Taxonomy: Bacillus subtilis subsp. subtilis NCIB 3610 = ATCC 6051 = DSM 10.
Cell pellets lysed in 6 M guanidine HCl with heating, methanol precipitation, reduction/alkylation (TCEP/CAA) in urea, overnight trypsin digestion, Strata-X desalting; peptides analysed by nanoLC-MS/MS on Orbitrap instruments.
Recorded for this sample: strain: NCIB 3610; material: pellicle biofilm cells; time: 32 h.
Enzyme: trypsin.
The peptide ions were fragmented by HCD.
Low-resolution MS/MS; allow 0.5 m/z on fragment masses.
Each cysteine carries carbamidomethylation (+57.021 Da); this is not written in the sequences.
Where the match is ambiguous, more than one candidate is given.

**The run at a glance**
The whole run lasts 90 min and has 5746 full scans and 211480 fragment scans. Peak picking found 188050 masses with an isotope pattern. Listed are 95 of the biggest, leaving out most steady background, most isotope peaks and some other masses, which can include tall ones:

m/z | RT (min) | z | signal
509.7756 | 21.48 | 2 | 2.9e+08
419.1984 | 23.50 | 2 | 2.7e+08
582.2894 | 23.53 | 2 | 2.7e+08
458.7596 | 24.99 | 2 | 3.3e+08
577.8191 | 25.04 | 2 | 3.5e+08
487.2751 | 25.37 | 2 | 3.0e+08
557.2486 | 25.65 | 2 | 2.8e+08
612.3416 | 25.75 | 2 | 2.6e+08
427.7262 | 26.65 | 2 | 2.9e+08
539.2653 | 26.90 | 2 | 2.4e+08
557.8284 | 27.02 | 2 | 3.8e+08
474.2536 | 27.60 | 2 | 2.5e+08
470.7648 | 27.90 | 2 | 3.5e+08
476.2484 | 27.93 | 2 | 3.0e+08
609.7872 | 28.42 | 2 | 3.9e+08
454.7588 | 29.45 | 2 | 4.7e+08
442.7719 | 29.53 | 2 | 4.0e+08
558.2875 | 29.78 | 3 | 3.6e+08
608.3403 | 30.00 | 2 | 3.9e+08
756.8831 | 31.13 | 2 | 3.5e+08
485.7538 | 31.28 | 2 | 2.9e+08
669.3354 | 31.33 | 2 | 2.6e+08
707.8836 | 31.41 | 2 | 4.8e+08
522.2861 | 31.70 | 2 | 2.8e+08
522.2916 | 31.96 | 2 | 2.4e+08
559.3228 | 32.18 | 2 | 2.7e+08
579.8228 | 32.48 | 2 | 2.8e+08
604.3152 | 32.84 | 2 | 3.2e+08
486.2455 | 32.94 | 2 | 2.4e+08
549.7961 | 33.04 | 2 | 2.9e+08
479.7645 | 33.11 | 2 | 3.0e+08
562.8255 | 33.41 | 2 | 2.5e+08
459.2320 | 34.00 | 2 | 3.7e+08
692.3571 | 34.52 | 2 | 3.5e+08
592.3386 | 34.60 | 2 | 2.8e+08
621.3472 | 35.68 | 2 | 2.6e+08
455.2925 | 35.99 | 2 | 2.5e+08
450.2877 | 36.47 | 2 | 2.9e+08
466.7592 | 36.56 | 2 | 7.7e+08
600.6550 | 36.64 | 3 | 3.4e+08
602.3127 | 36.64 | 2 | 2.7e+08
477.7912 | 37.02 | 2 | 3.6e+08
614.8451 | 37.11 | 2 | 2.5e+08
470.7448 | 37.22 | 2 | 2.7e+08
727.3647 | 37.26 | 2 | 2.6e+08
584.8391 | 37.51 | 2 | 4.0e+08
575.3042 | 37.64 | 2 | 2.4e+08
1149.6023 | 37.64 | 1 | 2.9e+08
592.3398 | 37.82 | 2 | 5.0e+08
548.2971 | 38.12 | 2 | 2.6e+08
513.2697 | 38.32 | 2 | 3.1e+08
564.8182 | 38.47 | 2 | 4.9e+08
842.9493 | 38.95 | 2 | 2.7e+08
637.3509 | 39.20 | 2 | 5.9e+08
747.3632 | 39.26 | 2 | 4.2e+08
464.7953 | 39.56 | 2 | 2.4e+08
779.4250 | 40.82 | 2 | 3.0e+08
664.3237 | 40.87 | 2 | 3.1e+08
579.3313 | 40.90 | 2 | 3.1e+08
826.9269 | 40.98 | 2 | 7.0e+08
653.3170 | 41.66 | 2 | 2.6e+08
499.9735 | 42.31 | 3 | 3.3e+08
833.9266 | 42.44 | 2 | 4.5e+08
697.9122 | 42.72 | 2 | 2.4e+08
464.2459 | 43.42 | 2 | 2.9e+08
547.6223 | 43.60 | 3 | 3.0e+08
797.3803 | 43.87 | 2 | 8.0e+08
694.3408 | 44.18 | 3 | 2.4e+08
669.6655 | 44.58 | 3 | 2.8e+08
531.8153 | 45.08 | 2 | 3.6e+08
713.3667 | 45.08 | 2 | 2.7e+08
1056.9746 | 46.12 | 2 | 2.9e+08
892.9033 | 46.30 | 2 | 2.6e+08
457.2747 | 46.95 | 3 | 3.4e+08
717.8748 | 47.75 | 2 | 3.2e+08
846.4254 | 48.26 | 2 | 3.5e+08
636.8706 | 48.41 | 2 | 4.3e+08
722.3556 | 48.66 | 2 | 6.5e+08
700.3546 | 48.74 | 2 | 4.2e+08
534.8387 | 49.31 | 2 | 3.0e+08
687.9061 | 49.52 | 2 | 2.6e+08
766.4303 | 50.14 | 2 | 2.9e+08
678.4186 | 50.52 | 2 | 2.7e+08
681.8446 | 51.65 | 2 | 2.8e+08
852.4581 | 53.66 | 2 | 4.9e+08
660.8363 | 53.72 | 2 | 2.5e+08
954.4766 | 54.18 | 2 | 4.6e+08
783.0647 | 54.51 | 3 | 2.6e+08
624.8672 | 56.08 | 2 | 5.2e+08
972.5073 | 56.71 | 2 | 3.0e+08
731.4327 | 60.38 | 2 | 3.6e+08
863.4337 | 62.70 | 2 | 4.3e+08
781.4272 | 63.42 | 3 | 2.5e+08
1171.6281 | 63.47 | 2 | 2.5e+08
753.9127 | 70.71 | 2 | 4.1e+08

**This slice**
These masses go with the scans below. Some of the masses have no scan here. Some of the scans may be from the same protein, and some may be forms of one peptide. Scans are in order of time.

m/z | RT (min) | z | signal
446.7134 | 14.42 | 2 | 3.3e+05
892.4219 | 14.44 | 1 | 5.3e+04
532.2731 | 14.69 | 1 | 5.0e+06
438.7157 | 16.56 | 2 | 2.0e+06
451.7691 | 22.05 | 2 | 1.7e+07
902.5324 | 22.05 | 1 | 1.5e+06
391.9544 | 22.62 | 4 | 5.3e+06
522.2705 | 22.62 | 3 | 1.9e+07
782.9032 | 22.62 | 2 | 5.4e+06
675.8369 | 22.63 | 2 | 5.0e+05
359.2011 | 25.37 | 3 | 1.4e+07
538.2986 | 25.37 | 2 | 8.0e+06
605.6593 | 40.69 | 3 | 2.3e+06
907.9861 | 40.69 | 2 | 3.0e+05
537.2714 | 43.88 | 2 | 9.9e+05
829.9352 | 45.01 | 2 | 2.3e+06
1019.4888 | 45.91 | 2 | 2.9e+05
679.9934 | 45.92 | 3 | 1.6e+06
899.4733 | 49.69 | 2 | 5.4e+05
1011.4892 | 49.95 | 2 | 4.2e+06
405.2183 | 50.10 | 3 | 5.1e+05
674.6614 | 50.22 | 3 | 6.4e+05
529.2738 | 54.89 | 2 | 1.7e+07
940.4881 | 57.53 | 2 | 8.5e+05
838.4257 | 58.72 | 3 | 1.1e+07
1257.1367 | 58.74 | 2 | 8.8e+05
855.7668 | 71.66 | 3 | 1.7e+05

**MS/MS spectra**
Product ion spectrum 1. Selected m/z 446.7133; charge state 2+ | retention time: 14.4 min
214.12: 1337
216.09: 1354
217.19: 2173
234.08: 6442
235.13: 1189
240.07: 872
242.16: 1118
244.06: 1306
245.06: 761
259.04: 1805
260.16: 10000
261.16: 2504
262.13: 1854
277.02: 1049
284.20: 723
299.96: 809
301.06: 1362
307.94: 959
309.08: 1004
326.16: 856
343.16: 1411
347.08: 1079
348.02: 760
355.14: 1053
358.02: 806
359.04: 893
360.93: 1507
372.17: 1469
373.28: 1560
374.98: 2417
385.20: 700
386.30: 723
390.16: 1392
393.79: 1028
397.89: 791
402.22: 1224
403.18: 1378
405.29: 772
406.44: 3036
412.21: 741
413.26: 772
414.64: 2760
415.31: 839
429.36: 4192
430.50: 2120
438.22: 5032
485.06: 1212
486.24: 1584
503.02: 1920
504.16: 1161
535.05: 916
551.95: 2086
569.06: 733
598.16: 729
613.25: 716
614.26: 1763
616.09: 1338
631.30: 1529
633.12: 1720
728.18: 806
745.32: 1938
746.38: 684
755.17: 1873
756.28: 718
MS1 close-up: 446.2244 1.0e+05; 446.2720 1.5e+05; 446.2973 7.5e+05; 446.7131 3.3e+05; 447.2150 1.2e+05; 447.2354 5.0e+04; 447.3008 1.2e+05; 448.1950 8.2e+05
Fragment matches:
260.16	y2 +IK
374.98	y3 +D
631.30	y5 +QQ
745.32	y6 +N
390.16	b3 +M[+15.9949]NQ
633.12	b5 +QD
242.16	y2-H2O
613.25	y5-H2O
244.06	b2-H2O
372.17	b3-H2O
616.09	b5-NH3
234.08	a2
728.18	b6-H2O or y6-NH3
Proposed peptide: M[+15.9949]NQQDIK
Estimated probability: 0.99

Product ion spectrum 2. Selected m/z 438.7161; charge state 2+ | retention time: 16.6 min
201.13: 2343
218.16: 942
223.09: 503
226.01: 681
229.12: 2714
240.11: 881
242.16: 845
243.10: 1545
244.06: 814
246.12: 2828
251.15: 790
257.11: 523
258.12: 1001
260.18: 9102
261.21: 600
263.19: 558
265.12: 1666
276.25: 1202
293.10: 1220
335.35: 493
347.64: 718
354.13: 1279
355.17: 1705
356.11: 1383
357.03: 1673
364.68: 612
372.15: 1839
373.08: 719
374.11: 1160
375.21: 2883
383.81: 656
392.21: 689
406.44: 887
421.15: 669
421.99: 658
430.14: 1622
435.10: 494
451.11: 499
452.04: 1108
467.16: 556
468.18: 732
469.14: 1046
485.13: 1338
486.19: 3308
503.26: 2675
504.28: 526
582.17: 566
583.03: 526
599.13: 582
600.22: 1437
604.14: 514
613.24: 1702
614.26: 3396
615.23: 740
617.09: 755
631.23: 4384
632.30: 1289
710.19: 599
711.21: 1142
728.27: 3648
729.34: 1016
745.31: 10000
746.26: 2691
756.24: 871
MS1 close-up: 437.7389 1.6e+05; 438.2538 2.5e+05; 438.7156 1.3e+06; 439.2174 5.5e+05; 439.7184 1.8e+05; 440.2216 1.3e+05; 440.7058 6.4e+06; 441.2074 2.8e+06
Relative to scan 1, this peptide measures about 15.99 Da lighter. Shared peaks include that scan's y2, y3, y5 and y6. Moved by the same mass: scan 1's b3 to 374.11, b5 to 617.09.
Fragment matches:
260.18	y2 +IK
375.21	y3 +D
503.26	y4 +Q
631.23	y5 +Q
745.31	y6 +N
246.12	b2 +MN
374.11	b3 +Q
617.09	b5 +QD
242.16	y2-H2O
486.19	y4-NH3
614.26	y5-NH3
229.12	b2-NH3
357.03	b3-NH3
485.13	b4-NH3
599.13	b5-H2O
600.22	b5-NH3
218.16	a2
243.10	y2-NH3 or y4-H2O^2+
504.28	y4 isotope
615.23	y5-NH3 isotope
632.30	y5 isotope
746.26	y6 isotope
Proposed peptide: MNQQDIK
Estimated probability: 0.99

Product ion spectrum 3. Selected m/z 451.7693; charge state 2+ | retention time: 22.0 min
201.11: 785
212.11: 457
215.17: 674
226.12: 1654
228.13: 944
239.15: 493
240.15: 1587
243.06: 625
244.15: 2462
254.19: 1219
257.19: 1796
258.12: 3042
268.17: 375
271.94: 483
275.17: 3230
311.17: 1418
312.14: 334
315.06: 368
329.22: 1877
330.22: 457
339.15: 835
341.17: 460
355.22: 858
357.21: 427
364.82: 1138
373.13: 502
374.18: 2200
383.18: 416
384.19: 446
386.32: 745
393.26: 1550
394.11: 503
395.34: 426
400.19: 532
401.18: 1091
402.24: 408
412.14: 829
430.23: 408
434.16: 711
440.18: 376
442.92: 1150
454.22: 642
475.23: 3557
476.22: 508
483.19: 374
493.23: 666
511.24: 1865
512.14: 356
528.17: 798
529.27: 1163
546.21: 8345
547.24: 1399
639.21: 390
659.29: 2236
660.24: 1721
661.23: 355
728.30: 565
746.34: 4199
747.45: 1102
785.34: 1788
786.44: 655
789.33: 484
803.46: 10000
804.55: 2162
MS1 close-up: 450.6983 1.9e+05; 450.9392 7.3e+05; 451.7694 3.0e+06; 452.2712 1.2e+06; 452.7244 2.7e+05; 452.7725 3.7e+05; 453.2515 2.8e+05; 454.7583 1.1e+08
Fragment matches:
275.17	y2 +QK
374.18	y3 +V
475.23	y4 +T
546.21	y5 +A
659.29	y6 +L
746.34	y7 +S
803.46	y8 +G
244.15	b3 +VGS
529.27	b6 +LAT
257.19	y2-H2O
258.12	y2-NH3
528.17	y5-H2O
226.12	b3-H2O
339.15	b4-H2O
511.24	b6-H2O
400.19	a5
442.92	p-H2O^2+
476.22	y4 isotope
512.14	b6-H2O isotope
547.24	y5 isotope
747.45	y7 isotope
804.55	y8 isotope
Proposed peptide: VGSLATVQK
Estimated probability: 0.99

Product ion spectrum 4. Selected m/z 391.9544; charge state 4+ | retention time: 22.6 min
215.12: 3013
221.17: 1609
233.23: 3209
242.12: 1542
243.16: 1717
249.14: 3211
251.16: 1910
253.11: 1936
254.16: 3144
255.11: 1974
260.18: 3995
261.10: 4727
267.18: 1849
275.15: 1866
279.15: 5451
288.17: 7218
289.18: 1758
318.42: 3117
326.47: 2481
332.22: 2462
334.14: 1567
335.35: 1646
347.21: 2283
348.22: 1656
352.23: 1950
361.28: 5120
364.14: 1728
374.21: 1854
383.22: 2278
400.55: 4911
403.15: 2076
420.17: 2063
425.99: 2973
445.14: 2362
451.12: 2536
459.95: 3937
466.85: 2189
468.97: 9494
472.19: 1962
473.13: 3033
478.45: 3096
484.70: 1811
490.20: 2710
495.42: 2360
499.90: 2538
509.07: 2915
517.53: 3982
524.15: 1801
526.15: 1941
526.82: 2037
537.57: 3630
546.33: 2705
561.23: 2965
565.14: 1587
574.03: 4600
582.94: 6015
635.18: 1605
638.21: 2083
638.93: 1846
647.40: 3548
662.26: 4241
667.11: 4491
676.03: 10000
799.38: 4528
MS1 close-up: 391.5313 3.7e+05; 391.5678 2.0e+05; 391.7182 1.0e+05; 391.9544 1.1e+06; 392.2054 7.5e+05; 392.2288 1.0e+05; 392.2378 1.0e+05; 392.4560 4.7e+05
Fragment matches:
260.18	y2 +LK
361.28	y3 +T
490.20	y4 +E
561.23	y5 +A
662.26	y6 +T
799.38	y7 +H
400.55	y7^2+
468.97	y8^2+ +H
526.15	y9^2+ +D
582.94	y10^2+ +L
647.40	y11^2+ +E
676.03	y12^2+ +G
215.12	b2 +LT
243.16	y2-NH3
254.16	b3-H2O
383.22	b4-H2O
Proposed peptide: LTGELDHHTAETLK
Estimated probability: 0.99

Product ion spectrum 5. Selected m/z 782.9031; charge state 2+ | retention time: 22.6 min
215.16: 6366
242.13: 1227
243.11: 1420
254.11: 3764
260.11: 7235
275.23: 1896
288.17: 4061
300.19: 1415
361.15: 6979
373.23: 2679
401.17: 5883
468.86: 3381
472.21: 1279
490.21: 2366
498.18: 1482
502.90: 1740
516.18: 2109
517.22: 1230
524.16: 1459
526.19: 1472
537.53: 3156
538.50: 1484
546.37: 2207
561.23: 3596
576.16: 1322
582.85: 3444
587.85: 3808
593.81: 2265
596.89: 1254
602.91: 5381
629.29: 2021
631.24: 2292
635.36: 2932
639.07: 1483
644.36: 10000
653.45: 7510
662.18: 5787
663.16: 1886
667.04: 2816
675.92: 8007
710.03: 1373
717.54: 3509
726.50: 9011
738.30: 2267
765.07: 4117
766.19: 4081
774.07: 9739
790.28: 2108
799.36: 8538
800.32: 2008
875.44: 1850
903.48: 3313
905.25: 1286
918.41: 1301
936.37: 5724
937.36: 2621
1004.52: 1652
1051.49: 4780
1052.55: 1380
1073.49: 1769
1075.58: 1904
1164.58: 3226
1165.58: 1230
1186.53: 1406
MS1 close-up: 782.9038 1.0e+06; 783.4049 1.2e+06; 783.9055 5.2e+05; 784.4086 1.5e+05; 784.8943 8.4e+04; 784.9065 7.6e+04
Same neutral mass as scan 4, at another charge and at about the same time. The peaks in common include scan 4's y4, y5, y6, y7, y8^2+, y9^2+, y10^2+ and y12^2+.
Fragment matches:
260.11	y2 +LK
361.15	y3 +T
490.21	y4 +E
561.23	y5 +A
662.18	y6 +T
799.36	y7 +H
936.37	y8 +H
468.86	y8^2+
1051.49	y9 +D
526.19	y9^2+
1164.58	y10 +L
582.85	y10^2+
675.92	y12^2+ +GE
726.50	y13^2+ +T
215.16	b2 +LT
401.17	b4 +GE
629.29	b6 +LD
903.48	b8 +HH
1004.52	b9 +T
502.90	b9^2+
1075.58	b10 +A
602.91	b11^2+ +E
653.45	b12^2+ +T
710.03	b13^2+ +L
242.13	y2-H2O
243.11	y2-NH3
472.21	y4-H2O
918.41	y8-H2O
254.11	b3-H2O
1186.53	b11-H2O
373.23	a4
738.30	a7
774.07	p-H2O^2+
663.16	y6 isotope
800.32	y7 isotope
937.36	y8 isotope
1052.55	y9 isotope
1165.58	y10 isotope
Proposed peptide: LTGELDHHTAETLK
Estimated probability: 0.99

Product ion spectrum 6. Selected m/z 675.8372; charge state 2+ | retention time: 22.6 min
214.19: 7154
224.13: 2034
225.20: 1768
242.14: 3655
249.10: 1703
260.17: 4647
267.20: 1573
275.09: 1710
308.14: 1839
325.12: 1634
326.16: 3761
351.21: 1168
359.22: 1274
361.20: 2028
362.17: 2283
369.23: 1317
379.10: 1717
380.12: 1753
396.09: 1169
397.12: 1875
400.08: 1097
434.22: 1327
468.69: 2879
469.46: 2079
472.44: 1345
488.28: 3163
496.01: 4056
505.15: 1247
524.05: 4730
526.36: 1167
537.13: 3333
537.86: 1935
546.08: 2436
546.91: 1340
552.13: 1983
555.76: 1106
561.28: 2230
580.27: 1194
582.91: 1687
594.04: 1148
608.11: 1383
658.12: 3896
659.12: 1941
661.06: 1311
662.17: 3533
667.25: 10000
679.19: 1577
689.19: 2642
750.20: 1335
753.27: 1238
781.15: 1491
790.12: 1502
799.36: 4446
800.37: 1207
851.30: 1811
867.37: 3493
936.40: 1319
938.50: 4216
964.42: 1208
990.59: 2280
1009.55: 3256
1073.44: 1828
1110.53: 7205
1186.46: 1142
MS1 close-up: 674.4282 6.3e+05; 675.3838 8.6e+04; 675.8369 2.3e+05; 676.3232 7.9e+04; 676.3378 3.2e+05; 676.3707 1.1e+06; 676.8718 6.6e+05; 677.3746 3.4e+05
Against scan 4, the neutral mass is about 214.13 Da lighter. The two peak together, so the shorter may have broken off the longer in the ion source. Shared peaks include that scan's y2, y3, y5, y6, y7, y8^2+, y9^2+ and y10^2+.
Fragment matches:
260.17	y2 +LK
361.20	y3 +T
561.28	y5 +AE
662.17	y6 +T
799.36	y7 +H
936.40	y8 +H
468.69	y8^2+
526.36	y9^2+ +D
582.91	y10^2+ +L
552.13	b5
689.19	b6 +H
242.14	y2-H2O
397.12	b4-H2O
1073.44	b10-H2O
1186.46	b11-H2O
667.25	p-H2O^2+
800.37	y7 isotope
Proposed peptide: GELDHHTAETLK
Estimated probability: 0.99

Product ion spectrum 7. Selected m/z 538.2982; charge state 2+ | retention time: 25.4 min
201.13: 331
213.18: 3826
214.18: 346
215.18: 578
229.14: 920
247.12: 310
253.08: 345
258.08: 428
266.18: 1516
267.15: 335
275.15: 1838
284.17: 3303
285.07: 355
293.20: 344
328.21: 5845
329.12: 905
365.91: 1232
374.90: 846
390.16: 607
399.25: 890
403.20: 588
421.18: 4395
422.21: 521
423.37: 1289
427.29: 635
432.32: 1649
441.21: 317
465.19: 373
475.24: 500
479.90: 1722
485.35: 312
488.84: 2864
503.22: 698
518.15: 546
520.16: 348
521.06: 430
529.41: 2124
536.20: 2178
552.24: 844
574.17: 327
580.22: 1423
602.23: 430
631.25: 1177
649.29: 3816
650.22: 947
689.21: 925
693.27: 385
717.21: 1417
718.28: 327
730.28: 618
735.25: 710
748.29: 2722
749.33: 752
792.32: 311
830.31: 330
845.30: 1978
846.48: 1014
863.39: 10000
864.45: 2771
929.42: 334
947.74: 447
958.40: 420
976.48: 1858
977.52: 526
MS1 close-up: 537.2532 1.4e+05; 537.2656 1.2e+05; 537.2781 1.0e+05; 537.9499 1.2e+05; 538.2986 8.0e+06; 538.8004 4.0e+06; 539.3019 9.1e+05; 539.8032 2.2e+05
Fragment matches:
284.17	y2 +HK
421.18	y3 +H
536.20	y4 +D
649.29	y5 +L
748.29	y6 +V
374.90	y6^2+
863.39	y7 +D
432.32	y7^2+
976.48	y8 +L
488.84	y8^2+
213.18	b2 +VL
328.21	b3 +D
427.29	b4 +V
792.32	b7 +LDH
929.42	b8 +H
266.18	y2-H2O
403.20	y3-H2O
518.15	y4-H2O
631.25	y5-H2O
730.28	y6-H2O
845.30	y7-H2O
423.37	y7-H2O^2+
958.40	y8-H2O
479.90	y8-H2O^2+
399.25	a4
529.41	p-H2O^2+
422.21	y3 isotope
650.22	y5 isotope
749.33	y6 isotope
846.48	y7-H2O isotope
864.45	y7 isotope
977.52	y8 isotope
Proposed peptide: VLDVLDHHK
Estimated probability: 0.99

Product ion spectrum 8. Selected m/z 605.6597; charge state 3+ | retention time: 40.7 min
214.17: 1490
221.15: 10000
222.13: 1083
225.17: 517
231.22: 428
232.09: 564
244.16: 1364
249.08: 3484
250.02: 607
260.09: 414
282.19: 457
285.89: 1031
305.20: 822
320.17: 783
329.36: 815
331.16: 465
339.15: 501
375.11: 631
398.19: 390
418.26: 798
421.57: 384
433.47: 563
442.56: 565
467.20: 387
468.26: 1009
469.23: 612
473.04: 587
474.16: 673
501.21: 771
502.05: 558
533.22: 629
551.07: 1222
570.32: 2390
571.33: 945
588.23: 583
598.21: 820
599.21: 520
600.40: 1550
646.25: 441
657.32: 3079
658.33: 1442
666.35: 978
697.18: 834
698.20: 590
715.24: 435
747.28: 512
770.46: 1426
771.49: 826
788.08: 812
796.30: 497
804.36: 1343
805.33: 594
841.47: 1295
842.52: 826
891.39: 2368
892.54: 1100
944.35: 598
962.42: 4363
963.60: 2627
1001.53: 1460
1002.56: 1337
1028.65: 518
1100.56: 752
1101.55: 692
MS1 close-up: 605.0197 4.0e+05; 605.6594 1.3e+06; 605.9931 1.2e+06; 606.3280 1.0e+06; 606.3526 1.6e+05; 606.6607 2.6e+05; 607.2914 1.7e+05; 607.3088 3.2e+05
Fragment matches:
570.32	y5
285.89	y5^2+
657.32	y6 +S
329.36	y6^2+
770.46	y7 +I
841.47	y8 +A
1001.53	y9 +C
501.21	y9^2+
1100.56	y10 +V
551.07	y10^2+
600.40	y11^2+ +V
666.35	y12^2+ +M
715.24	b7
225.17	b2-NH3
282.19	b3-NH3
339.15	b4-NH3
467.20	b5-H2O
468.26	b5-NH3
598.21	b6-H2O
214.17	a2
588.23	a6
571.33	y5 isotope
658.33	y6 isotope
771.49	y7 isotope
842.52	y8 isotope
Proposed peptide: QIGGEMVVCAISPAVKR
Estimated probability: 0.99

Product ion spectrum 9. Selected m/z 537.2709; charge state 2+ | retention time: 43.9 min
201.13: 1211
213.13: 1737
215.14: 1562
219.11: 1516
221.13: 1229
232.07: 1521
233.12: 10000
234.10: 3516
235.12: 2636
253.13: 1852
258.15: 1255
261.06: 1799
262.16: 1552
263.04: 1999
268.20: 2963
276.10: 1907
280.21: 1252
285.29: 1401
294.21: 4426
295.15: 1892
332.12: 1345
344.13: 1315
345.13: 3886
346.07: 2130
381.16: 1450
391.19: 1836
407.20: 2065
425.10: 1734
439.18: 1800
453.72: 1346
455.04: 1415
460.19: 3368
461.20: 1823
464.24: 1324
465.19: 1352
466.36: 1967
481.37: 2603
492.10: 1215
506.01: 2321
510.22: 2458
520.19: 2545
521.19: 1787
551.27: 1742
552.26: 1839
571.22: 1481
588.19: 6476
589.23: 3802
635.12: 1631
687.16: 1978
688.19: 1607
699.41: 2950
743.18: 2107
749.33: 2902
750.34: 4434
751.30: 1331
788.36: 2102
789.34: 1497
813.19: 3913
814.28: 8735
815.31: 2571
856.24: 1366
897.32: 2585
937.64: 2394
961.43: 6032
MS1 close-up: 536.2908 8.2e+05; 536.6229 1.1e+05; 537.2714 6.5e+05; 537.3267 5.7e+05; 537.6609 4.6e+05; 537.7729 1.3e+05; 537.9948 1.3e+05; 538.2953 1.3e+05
Fragment matches:
294.21	y2 +FK
407.20	y3 +L
464.24	y4 +G
551.27	y5 +S
813.19	y7 +DM[+15.9949]
261.06	b2 +LF
233.12	a2
276.10	y2-H2O or y5^2+
Proposed peptide: LFDM[+15.9949]SGLFK
Estimated probability: 0.90

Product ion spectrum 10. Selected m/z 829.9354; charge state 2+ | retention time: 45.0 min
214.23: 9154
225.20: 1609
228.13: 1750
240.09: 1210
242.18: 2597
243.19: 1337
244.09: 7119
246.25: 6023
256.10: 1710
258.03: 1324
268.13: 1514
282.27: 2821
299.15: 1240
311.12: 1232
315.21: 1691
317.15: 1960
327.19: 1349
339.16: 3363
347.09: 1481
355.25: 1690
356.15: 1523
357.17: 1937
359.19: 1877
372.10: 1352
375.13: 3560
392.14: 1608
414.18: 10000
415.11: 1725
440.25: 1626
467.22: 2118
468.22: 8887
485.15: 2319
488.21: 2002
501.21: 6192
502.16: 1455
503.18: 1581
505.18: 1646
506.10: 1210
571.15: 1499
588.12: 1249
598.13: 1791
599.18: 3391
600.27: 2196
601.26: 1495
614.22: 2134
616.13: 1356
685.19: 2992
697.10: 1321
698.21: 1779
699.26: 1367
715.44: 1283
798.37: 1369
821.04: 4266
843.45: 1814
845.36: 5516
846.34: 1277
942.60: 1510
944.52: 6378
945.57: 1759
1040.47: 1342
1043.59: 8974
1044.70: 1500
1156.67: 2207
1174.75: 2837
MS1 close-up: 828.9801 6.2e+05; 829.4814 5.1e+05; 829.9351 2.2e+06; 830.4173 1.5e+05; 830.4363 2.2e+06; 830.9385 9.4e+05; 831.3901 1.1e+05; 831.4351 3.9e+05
Relative to scan 8, this peptide measures about 156.10 Da lighter. The peaks in common include that scan's b7. Moved by the same mass: scan 8's y5 to 414.18 (y4 here), y6 to 501.21 (y5 here), y7 to 614.22 (y6 here), y8 to 685.19 (y7 here), y9 to 845.36 (y8 here).
Fragment matches:
246.25	y2 +VK
317.15	y3 +A
414.18	y4 +P
501.21	y5 +S
614.22	y6 +I
685.19	y7 +A
845.36	y8 +C
944.52	y9 +V
1043.59	y10 +V
1174.75	y11 +M
242.18	b2 +QI
299.15	b3 +G
485.15	b5 +GE
616.13	b6 +M
715.44	b7 +V
228.13	y2-H2O
225.20	b2-NH3
339.16	b4-NH3
467.22	b5-H2O
468.22	b5-NH3
598.13	b6-H2O
599.18	b6-NH3
698.21	b7-NH3
214.23	a2
588.12	a6 or y11^2+
821.04	p-H2O^2+
415.11	y4 isotope
502.16	y5 isotope
846.34	y8 isotope
945.57	y9 isotope
1044.70	y10 isotope
Proposed peptide: QIGGEMVVCAISPAVK
Estimated probability: 0.99

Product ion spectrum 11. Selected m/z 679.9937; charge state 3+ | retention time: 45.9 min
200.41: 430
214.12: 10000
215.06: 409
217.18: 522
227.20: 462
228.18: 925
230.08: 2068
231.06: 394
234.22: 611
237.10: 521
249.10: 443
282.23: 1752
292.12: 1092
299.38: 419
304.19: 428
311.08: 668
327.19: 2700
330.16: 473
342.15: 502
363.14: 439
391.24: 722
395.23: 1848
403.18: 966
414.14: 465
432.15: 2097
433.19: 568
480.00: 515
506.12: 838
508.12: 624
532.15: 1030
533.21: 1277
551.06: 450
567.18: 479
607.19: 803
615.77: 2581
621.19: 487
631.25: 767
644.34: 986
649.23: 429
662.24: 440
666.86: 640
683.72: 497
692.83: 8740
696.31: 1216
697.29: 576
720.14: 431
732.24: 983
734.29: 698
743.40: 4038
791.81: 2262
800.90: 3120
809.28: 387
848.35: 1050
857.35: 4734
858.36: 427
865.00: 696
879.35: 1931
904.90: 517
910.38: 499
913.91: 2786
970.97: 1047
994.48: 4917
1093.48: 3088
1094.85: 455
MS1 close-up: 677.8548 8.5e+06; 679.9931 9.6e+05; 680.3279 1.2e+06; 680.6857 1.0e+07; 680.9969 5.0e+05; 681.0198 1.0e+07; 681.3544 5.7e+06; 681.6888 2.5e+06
Fragment matches:
234.22	y2 +SK
432.15	y4 +PT
533.21	y5 +T
696.31	y6 +Y
809.28	y7 +I
910.38	y8 +T
666.86	y12^2+
311.08	b2 +YM[+15.9949]
508.12	b8^2+
615.77	b10^2+ +LT
414.14	y4-H2O
433.19	y4 isotope
697.29	y6 isotope
Proposed peptide: YM[+15.9949]TFFHDGLTIYTPTSK
Estimated probability: 0.90

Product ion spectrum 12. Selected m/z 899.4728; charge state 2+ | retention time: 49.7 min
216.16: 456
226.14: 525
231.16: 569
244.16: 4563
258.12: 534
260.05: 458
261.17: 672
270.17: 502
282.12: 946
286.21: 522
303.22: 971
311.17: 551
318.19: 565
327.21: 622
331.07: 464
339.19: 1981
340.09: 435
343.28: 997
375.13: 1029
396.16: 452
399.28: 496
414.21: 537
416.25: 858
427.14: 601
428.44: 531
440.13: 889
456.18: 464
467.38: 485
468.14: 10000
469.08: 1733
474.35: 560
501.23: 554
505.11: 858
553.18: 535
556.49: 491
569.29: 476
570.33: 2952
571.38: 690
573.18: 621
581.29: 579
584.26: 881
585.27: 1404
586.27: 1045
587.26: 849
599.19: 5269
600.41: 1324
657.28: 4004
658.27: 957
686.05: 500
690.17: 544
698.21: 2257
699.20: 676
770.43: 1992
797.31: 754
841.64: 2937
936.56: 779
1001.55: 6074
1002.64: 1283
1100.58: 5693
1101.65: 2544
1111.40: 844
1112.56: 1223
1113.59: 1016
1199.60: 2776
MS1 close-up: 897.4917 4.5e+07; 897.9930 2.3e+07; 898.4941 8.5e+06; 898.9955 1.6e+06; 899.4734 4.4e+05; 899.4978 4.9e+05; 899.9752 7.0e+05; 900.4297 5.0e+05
Against scan 8, this peptide measures about 17.03 Da lighter. Recurring here: scan 8's y5, y6, y7, y8, y9, y9^2+ and y10. Moved by the same mass: that scan's b7 to 698.21.
Fragment matches:
303.22	y2 +KR
570.33	y5 +PAV
657.28	y6 +S
770.43	y7 +I
841.64	y8 +A
1001.55	y9 +C
501.23	y9^2+
1100.58	y10 +V
1199.60	y11 +V
282.12	b3 +[-17.0265]-QIG
339.19	b4 +G
468.14	b5 +E
599.19	b6 +M
698.21	b7 +V
797.31	b8 +V
286.21	y2-NH3
456.18	y4-NH3
581.29	b6-H2O
311.17	a4
440.13	a5
469.08	b5 isotope
571.38	y5 isotope
658.27	y6 isotope
699.20	b7 isotope
1002.64	y9 isotope
1101.65	y10 isotope
Proposed peptide: [-17.0265]-QIGGEMVVCAISPAVKR
Estimated probability: 0.99

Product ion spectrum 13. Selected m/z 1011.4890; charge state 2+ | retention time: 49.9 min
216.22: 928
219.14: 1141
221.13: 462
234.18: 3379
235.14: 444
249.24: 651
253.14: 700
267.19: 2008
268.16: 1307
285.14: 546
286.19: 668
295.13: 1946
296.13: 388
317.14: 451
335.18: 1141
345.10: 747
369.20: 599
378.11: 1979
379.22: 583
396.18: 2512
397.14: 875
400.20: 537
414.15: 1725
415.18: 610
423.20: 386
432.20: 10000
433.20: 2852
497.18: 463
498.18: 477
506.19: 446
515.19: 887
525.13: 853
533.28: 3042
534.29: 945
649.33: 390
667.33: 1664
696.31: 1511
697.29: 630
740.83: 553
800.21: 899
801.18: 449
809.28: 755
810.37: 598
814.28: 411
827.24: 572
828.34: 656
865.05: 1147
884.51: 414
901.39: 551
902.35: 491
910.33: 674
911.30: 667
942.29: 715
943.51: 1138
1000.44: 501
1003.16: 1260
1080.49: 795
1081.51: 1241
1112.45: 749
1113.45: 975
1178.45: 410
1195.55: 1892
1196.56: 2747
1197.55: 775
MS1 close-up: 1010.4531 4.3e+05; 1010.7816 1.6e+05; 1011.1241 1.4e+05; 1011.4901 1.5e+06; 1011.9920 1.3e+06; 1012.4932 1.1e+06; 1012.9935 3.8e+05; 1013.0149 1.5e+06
Relative to scan 11, the neutral mass is about 16.00 Da lighter. Shared peaks include that scan's y2, y4, y5, y6 and y12^2+. Shifted by that mass: scan 11's b2 to 295.13.
Fragment matches:
234.18	y2 +SK
335.18	y3 +T
432.20	y4 +P
533.28	y5 +T
696.31	y6 +Y
1080.49	y10
667.33	y12^2+ +HD
295.13	b2 +YM
396.18	b3 +T
827.24	b6 +FFH
942.29	b7 +D
1112.45	b9 +GL
216.22	y2-H2O
317.14	y3-H2O
414.15	y4-H2O
378.11	b3-H2O
525.13	b4-H2O
809.28	b6-H2O
267.19	a2
515.19	a4
1195.55	y11 or b10-H2O
379.22	b3-H2O isotope
397.14	b3 isotope
433.20	y4 isotope
534.29	y5 isotope
697.29	y6 isotope
Proposed peptide: YMTFFHDGLTIYTPTSK
Estimated probability: 0.99

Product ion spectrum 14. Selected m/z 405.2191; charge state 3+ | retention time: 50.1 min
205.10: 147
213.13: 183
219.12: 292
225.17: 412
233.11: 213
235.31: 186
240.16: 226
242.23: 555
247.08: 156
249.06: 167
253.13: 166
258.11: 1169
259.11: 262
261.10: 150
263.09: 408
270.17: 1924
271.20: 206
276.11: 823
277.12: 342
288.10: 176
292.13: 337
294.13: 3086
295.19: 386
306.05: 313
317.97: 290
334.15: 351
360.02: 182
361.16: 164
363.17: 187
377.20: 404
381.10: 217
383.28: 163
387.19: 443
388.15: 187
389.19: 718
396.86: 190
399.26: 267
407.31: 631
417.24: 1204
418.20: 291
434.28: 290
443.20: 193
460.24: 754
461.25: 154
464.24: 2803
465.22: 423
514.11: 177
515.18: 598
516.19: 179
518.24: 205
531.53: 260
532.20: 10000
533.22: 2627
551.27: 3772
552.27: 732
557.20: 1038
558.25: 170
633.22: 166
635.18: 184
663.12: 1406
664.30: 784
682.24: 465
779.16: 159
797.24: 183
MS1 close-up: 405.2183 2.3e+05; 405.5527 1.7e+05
Against scan 9, this peptide measures about 140.11 Da heavier. Recurring here: that scan's y2, y3, y4 and y5.
Fragment matches:
294.13	y2 +FK
407.31	y3 +L
464.24	y4 +G
551.27	y5 +S
682.24	y6 +M
270.17	b2 +RL
417.24	b3 +F
532.20	b4 +D
515.18	b4-NH3
242.23	a2
276.11	y5^2+ or y2-H2O
418.20	b3 isotope
465.22	y4 isotope
516.19	b4-NH3 isotope
533.22	b4 isotope
552.27	y5 isotope
Proposed peptide: RLFDMSGLFK
Estimated probability: 0.99

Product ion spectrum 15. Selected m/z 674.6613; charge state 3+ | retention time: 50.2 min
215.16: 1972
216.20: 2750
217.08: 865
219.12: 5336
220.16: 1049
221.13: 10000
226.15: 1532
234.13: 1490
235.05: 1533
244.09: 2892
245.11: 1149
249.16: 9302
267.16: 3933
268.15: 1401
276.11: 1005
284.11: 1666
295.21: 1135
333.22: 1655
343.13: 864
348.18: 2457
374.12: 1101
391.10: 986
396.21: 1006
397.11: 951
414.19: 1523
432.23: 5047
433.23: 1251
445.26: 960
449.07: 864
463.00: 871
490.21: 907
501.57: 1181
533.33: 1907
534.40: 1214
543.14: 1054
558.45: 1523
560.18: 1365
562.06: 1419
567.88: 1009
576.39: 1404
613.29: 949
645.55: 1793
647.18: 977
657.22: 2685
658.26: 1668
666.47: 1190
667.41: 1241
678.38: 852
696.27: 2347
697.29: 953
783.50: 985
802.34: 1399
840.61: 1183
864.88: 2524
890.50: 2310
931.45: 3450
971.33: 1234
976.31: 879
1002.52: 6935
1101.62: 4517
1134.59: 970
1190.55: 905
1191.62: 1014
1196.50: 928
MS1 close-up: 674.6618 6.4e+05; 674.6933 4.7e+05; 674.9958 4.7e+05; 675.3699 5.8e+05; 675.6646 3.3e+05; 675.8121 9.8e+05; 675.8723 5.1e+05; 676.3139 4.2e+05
The same neutral mass as scan 13, in a different charge state and at about the same time. Shared peaks include scan 13's b2, b3, y2, y4, y5 and y6.
Fragment matches:
234.13	y2 +SK
432.23	y4 +PT
533.33	y5 +T
696.27	y6 +Y
864.88	y15^2+
295.21	b2 +YM
396.21	b3 +T
678.38	y6-H2O
267.16	a2
414.19	b6^2+ or y4-H2O
543.14	b4 or y14^3+
433.23	y4 isotope
697.29	y6 isotope
Proposed peptide: YMTFFHDGLTIYTPTSK
Estimated probability: 0.99

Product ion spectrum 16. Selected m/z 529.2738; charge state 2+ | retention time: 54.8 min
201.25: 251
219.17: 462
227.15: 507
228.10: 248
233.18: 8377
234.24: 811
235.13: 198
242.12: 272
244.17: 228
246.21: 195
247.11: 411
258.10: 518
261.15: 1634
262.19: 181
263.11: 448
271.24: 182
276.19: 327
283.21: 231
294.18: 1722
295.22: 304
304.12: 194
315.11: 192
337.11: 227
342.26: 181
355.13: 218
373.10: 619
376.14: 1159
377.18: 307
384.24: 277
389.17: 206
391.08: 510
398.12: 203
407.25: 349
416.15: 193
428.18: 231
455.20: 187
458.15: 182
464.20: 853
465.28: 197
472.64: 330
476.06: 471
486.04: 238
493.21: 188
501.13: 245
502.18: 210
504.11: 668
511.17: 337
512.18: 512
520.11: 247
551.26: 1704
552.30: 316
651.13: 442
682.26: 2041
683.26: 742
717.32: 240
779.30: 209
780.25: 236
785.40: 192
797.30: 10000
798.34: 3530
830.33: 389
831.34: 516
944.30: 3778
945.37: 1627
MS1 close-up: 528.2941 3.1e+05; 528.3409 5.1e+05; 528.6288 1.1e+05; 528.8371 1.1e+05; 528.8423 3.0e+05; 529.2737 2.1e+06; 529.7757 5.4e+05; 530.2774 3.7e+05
Against scan 9, the neutral mass is about 15.99 Da lighter. Recurring here: scan 9's b2, y2, y3, y4 and y5. Shifted by that mass: that scan's y7 to 797.30.
Fragment matches:
294.18	y2 +FK
407.25	y3 +L
464.20	y4 +G
551.26	y5 +S
682.26	y6 +M
797.30	y7 +D
944.30	y8 +F
472.64	y8^2+
261.15	b2 +LF
376.14	b3 +D
651.13	b6 +MSG
389.17	y3-H2O
779.30	y7-H2O
780.25	y7-NH3
233.18	a2
377.18	b3 isotope
465.28	y4 isotope
552.30	y5 isotope
683.26	y6 isotope
798.34	y7 isotope
945.37	y8 isotope
Proposed peptide: LFDMSGLFK
Estimated probability: 0.99

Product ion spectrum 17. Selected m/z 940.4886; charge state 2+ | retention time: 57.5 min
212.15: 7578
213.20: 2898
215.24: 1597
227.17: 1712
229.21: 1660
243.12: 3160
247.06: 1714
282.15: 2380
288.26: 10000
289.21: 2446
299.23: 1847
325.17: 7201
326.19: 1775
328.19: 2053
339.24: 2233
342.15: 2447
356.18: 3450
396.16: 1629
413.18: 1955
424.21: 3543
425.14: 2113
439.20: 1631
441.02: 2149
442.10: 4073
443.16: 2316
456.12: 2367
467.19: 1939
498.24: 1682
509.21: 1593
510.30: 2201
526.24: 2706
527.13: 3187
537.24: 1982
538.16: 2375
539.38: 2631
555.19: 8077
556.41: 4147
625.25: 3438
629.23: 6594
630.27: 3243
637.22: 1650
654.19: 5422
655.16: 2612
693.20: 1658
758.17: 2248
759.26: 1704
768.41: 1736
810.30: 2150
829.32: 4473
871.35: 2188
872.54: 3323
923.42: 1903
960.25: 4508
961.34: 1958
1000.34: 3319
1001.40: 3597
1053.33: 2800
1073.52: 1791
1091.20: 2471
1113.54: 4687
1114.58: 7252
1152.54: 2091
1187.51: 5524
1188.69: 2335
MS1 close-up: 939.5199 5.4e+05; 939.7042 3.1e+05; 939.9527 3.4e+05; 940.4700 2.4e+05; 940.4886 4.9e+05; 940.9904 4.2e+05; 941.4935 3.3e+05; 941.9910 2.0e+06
Fragment matches:
288.26	y2 +IR
629.23	y5 +PED
758.17	y6 +E
871.35	y7 +I
1000.34	y8 +E
1113.54	y9 +L
328.19	b3 +DDP
442.10	b4 +N
555.19	b5 +L
654.19	b6 +V
424.21	b4-H2O
537.24	b5-H2O
538.16	b5-NH3
637.22	b6-NH3
630.27	y5 isotope
655.16	b6 isotope
Proposed peptide: DDPNLVILEIEPEDIR
Estimated probability: 0.99

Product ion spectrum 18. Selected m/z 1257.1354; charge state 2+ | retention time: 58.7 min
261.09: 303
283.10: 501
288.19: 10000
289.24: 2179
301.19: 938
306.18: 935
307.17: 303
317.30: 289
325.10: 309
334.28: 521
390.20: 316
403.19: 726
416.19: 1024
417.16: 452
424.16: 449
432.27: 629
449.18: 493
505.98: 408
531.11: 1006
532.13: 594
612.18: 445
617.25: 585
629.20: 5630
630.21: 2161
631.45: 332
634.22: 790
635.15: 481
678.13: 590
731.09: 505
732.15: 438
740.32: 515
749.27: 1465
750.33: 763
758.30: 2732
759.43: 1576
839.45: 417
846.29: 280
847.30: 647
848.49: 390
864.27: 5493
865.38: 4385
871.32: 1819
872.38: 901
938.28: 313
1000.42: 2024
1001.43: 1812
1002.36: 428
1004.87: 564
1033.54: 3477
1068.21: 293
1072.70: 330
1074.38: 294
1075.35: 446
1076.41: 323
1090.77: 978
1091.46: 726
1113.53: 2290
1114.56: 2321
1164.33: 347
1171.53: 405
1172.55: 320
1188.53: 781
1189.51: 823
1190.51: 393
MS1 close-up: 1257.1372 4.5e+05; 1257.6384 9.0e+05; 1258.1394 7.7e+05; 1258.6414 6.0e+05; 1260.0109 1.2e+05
Compared with scan 17, the neutral mass is about 633.29 Da heavier. Shared peaks include that scan's y2, y5, y6, y7, y8 and y9. Moved by the same mass: that scan's b4 to 1075.35 (b9 here), b5 to 1188.53 (b10 here).
Fragment matches:
288.19	y2 +IR
403.19	y3 +D
629.20	y5 +PE
758.30	y6 +E
871.32	y7 +I
1000.42	y8 +E
1113.53	y9 +L
1033.54	y18^2+
1090.77	y19^2+ +D
449.18	b3 +WFD
634.22	b5 +GK
749.27	b6 +D
864.27	b7 +D
1075.35	b9 +PN
1188.53	b10 +L
612.18	y5-NH3
740.32	y6-H2O
617.25	b5-NH3
846.29	b7-H2O
847.30	b7-NH3
1171.53	b10-NH3
306.18	a2
630.21	y5 isotope
750.33	b6 isotope
759.43	y6 isotope
848.49	b7-NH3 isotope
872.38	y7 isotope
1076.41	b9 isotope
1172.55	b10-NH3 isotope
Proposed peptide: WFDGKDDPNLVILEIEPEDIR
Estimated probability: 0.99

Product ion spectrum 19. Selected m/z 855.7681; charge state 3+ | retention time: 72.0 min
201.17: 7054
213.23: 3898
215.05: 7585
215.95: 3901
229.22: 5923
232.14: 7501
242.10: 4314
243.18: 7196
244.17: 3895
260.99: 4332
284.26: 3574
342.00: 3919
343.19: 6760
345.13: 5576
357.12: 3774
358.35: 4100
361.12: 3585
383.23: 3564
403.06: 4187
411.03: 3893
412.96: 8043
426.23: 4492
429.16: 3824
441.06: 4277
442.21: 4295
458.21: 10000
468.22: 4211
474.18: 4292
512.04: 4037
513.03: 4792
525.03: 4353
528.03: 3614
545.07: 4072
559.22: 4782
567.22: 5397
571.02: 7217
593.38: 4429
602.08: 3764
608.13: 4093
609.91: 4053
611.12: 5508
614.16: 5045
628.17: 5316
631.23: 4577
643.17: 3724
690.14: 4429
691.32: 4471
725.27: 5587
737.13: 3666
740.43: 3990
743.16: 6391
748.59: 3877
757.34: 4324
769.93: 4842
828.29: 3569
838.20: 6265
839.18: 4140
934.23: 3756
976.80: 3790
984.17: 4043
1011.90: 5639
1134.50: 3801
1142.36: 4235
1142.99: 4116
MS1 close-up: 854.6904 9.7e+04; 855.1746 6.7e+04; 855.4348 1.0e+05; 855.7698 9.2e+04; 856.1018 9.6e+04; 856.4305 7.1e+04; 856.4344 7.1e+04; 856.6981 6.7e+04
Fragment matches: no assignments
Proposed peptide: not identified

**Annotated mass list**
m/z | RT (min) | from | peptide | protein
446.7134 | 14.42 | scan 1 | M[+15.9949]NQQDIK | ydaG
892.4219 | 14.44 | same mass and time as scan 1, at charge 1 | M[+15.9949]NQQDIK | ydaG
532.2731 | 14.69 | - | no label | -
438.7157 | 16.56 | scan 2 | MNQQDIK | ydaG
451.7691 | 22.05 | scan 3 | VGSLATVQK | ydaG
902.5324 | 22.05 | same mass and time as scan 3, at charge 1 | VGSLATVQK | ydaG
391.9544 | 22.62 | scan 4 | LTGELDHHTAETLK | spoIIAA
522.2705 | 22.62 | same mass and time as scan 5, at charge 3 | LTGELDHHTAETLK | spoIIAA
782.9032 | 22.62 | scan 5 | LTGELDHHTAETLK | spoIIAA
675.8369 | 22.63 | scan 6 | GELDHHTAETLK | spoIIAA
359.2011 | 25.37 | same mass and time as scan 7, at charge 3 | VLDVLDHHK | ydaG
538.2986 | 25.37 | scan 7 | VLDVLDHHK | ydaG
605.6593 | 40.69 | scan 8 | QIGGEMVVCAISPAVKR | spoIIAA
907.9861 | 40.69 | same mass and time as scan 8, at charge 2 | QIGGEMVVCAISPAVKR | spoIIAA
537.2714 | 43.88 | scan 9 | LFDM[+15.9949]SGLFK | spoIIAA
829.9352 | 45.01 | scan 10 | QIGGEMVVCAISPAVK | spoIIAA
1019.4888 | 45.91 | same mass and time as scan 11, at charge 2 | YM[+15.9949]TFFHDGLTIYTPTSK | ydaG
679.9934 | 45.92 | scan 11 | YM[+15.9949]TFFHDGLTIYTPTSK | ydaG
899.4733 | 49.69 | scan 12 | [-17.0265]-QIGGEMVVCAISPAVKR | spoIIAA
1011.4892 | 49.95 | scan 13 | YMTFFHDGLTIYTPTSK | ydaG
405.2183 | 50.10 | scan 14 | RLFDMSGLFK | spoIIAA
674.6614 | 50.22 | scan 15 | YMTFFHDGLTIYTPTSK | ydaG
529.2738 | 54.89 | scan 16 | LFDMSGLFK | spoIIAA
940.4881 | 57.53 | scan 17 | DDPNLVILEIEPEDIR | ydaG
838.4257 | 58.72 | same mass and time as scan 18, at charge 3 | WFDGKDDPNLVILEIEPEDIR | ydaG
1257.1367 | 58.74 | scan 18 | WFDGKDDPNLVILEIEPEDIR | ydaG
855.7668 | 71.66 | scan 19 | no label | -

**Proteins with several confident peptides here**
- Scans 1, 2, 3, 7, 11, 13, 15, 17 and 18: 6 peptides of General stress protein 26 (ydaG, P80238). These scans cover residues 1-7, 10-27, 34-50 and 106-126 of its 140 residues.
- Scans 4, 5, 6, 8, 9, 10, 12, 14 and 16: 6 peptides of Anti-sigma F factor antagonist (spoIIAA, P10727). These scans cover residues 18-31 and 73-98 of its 117 residues.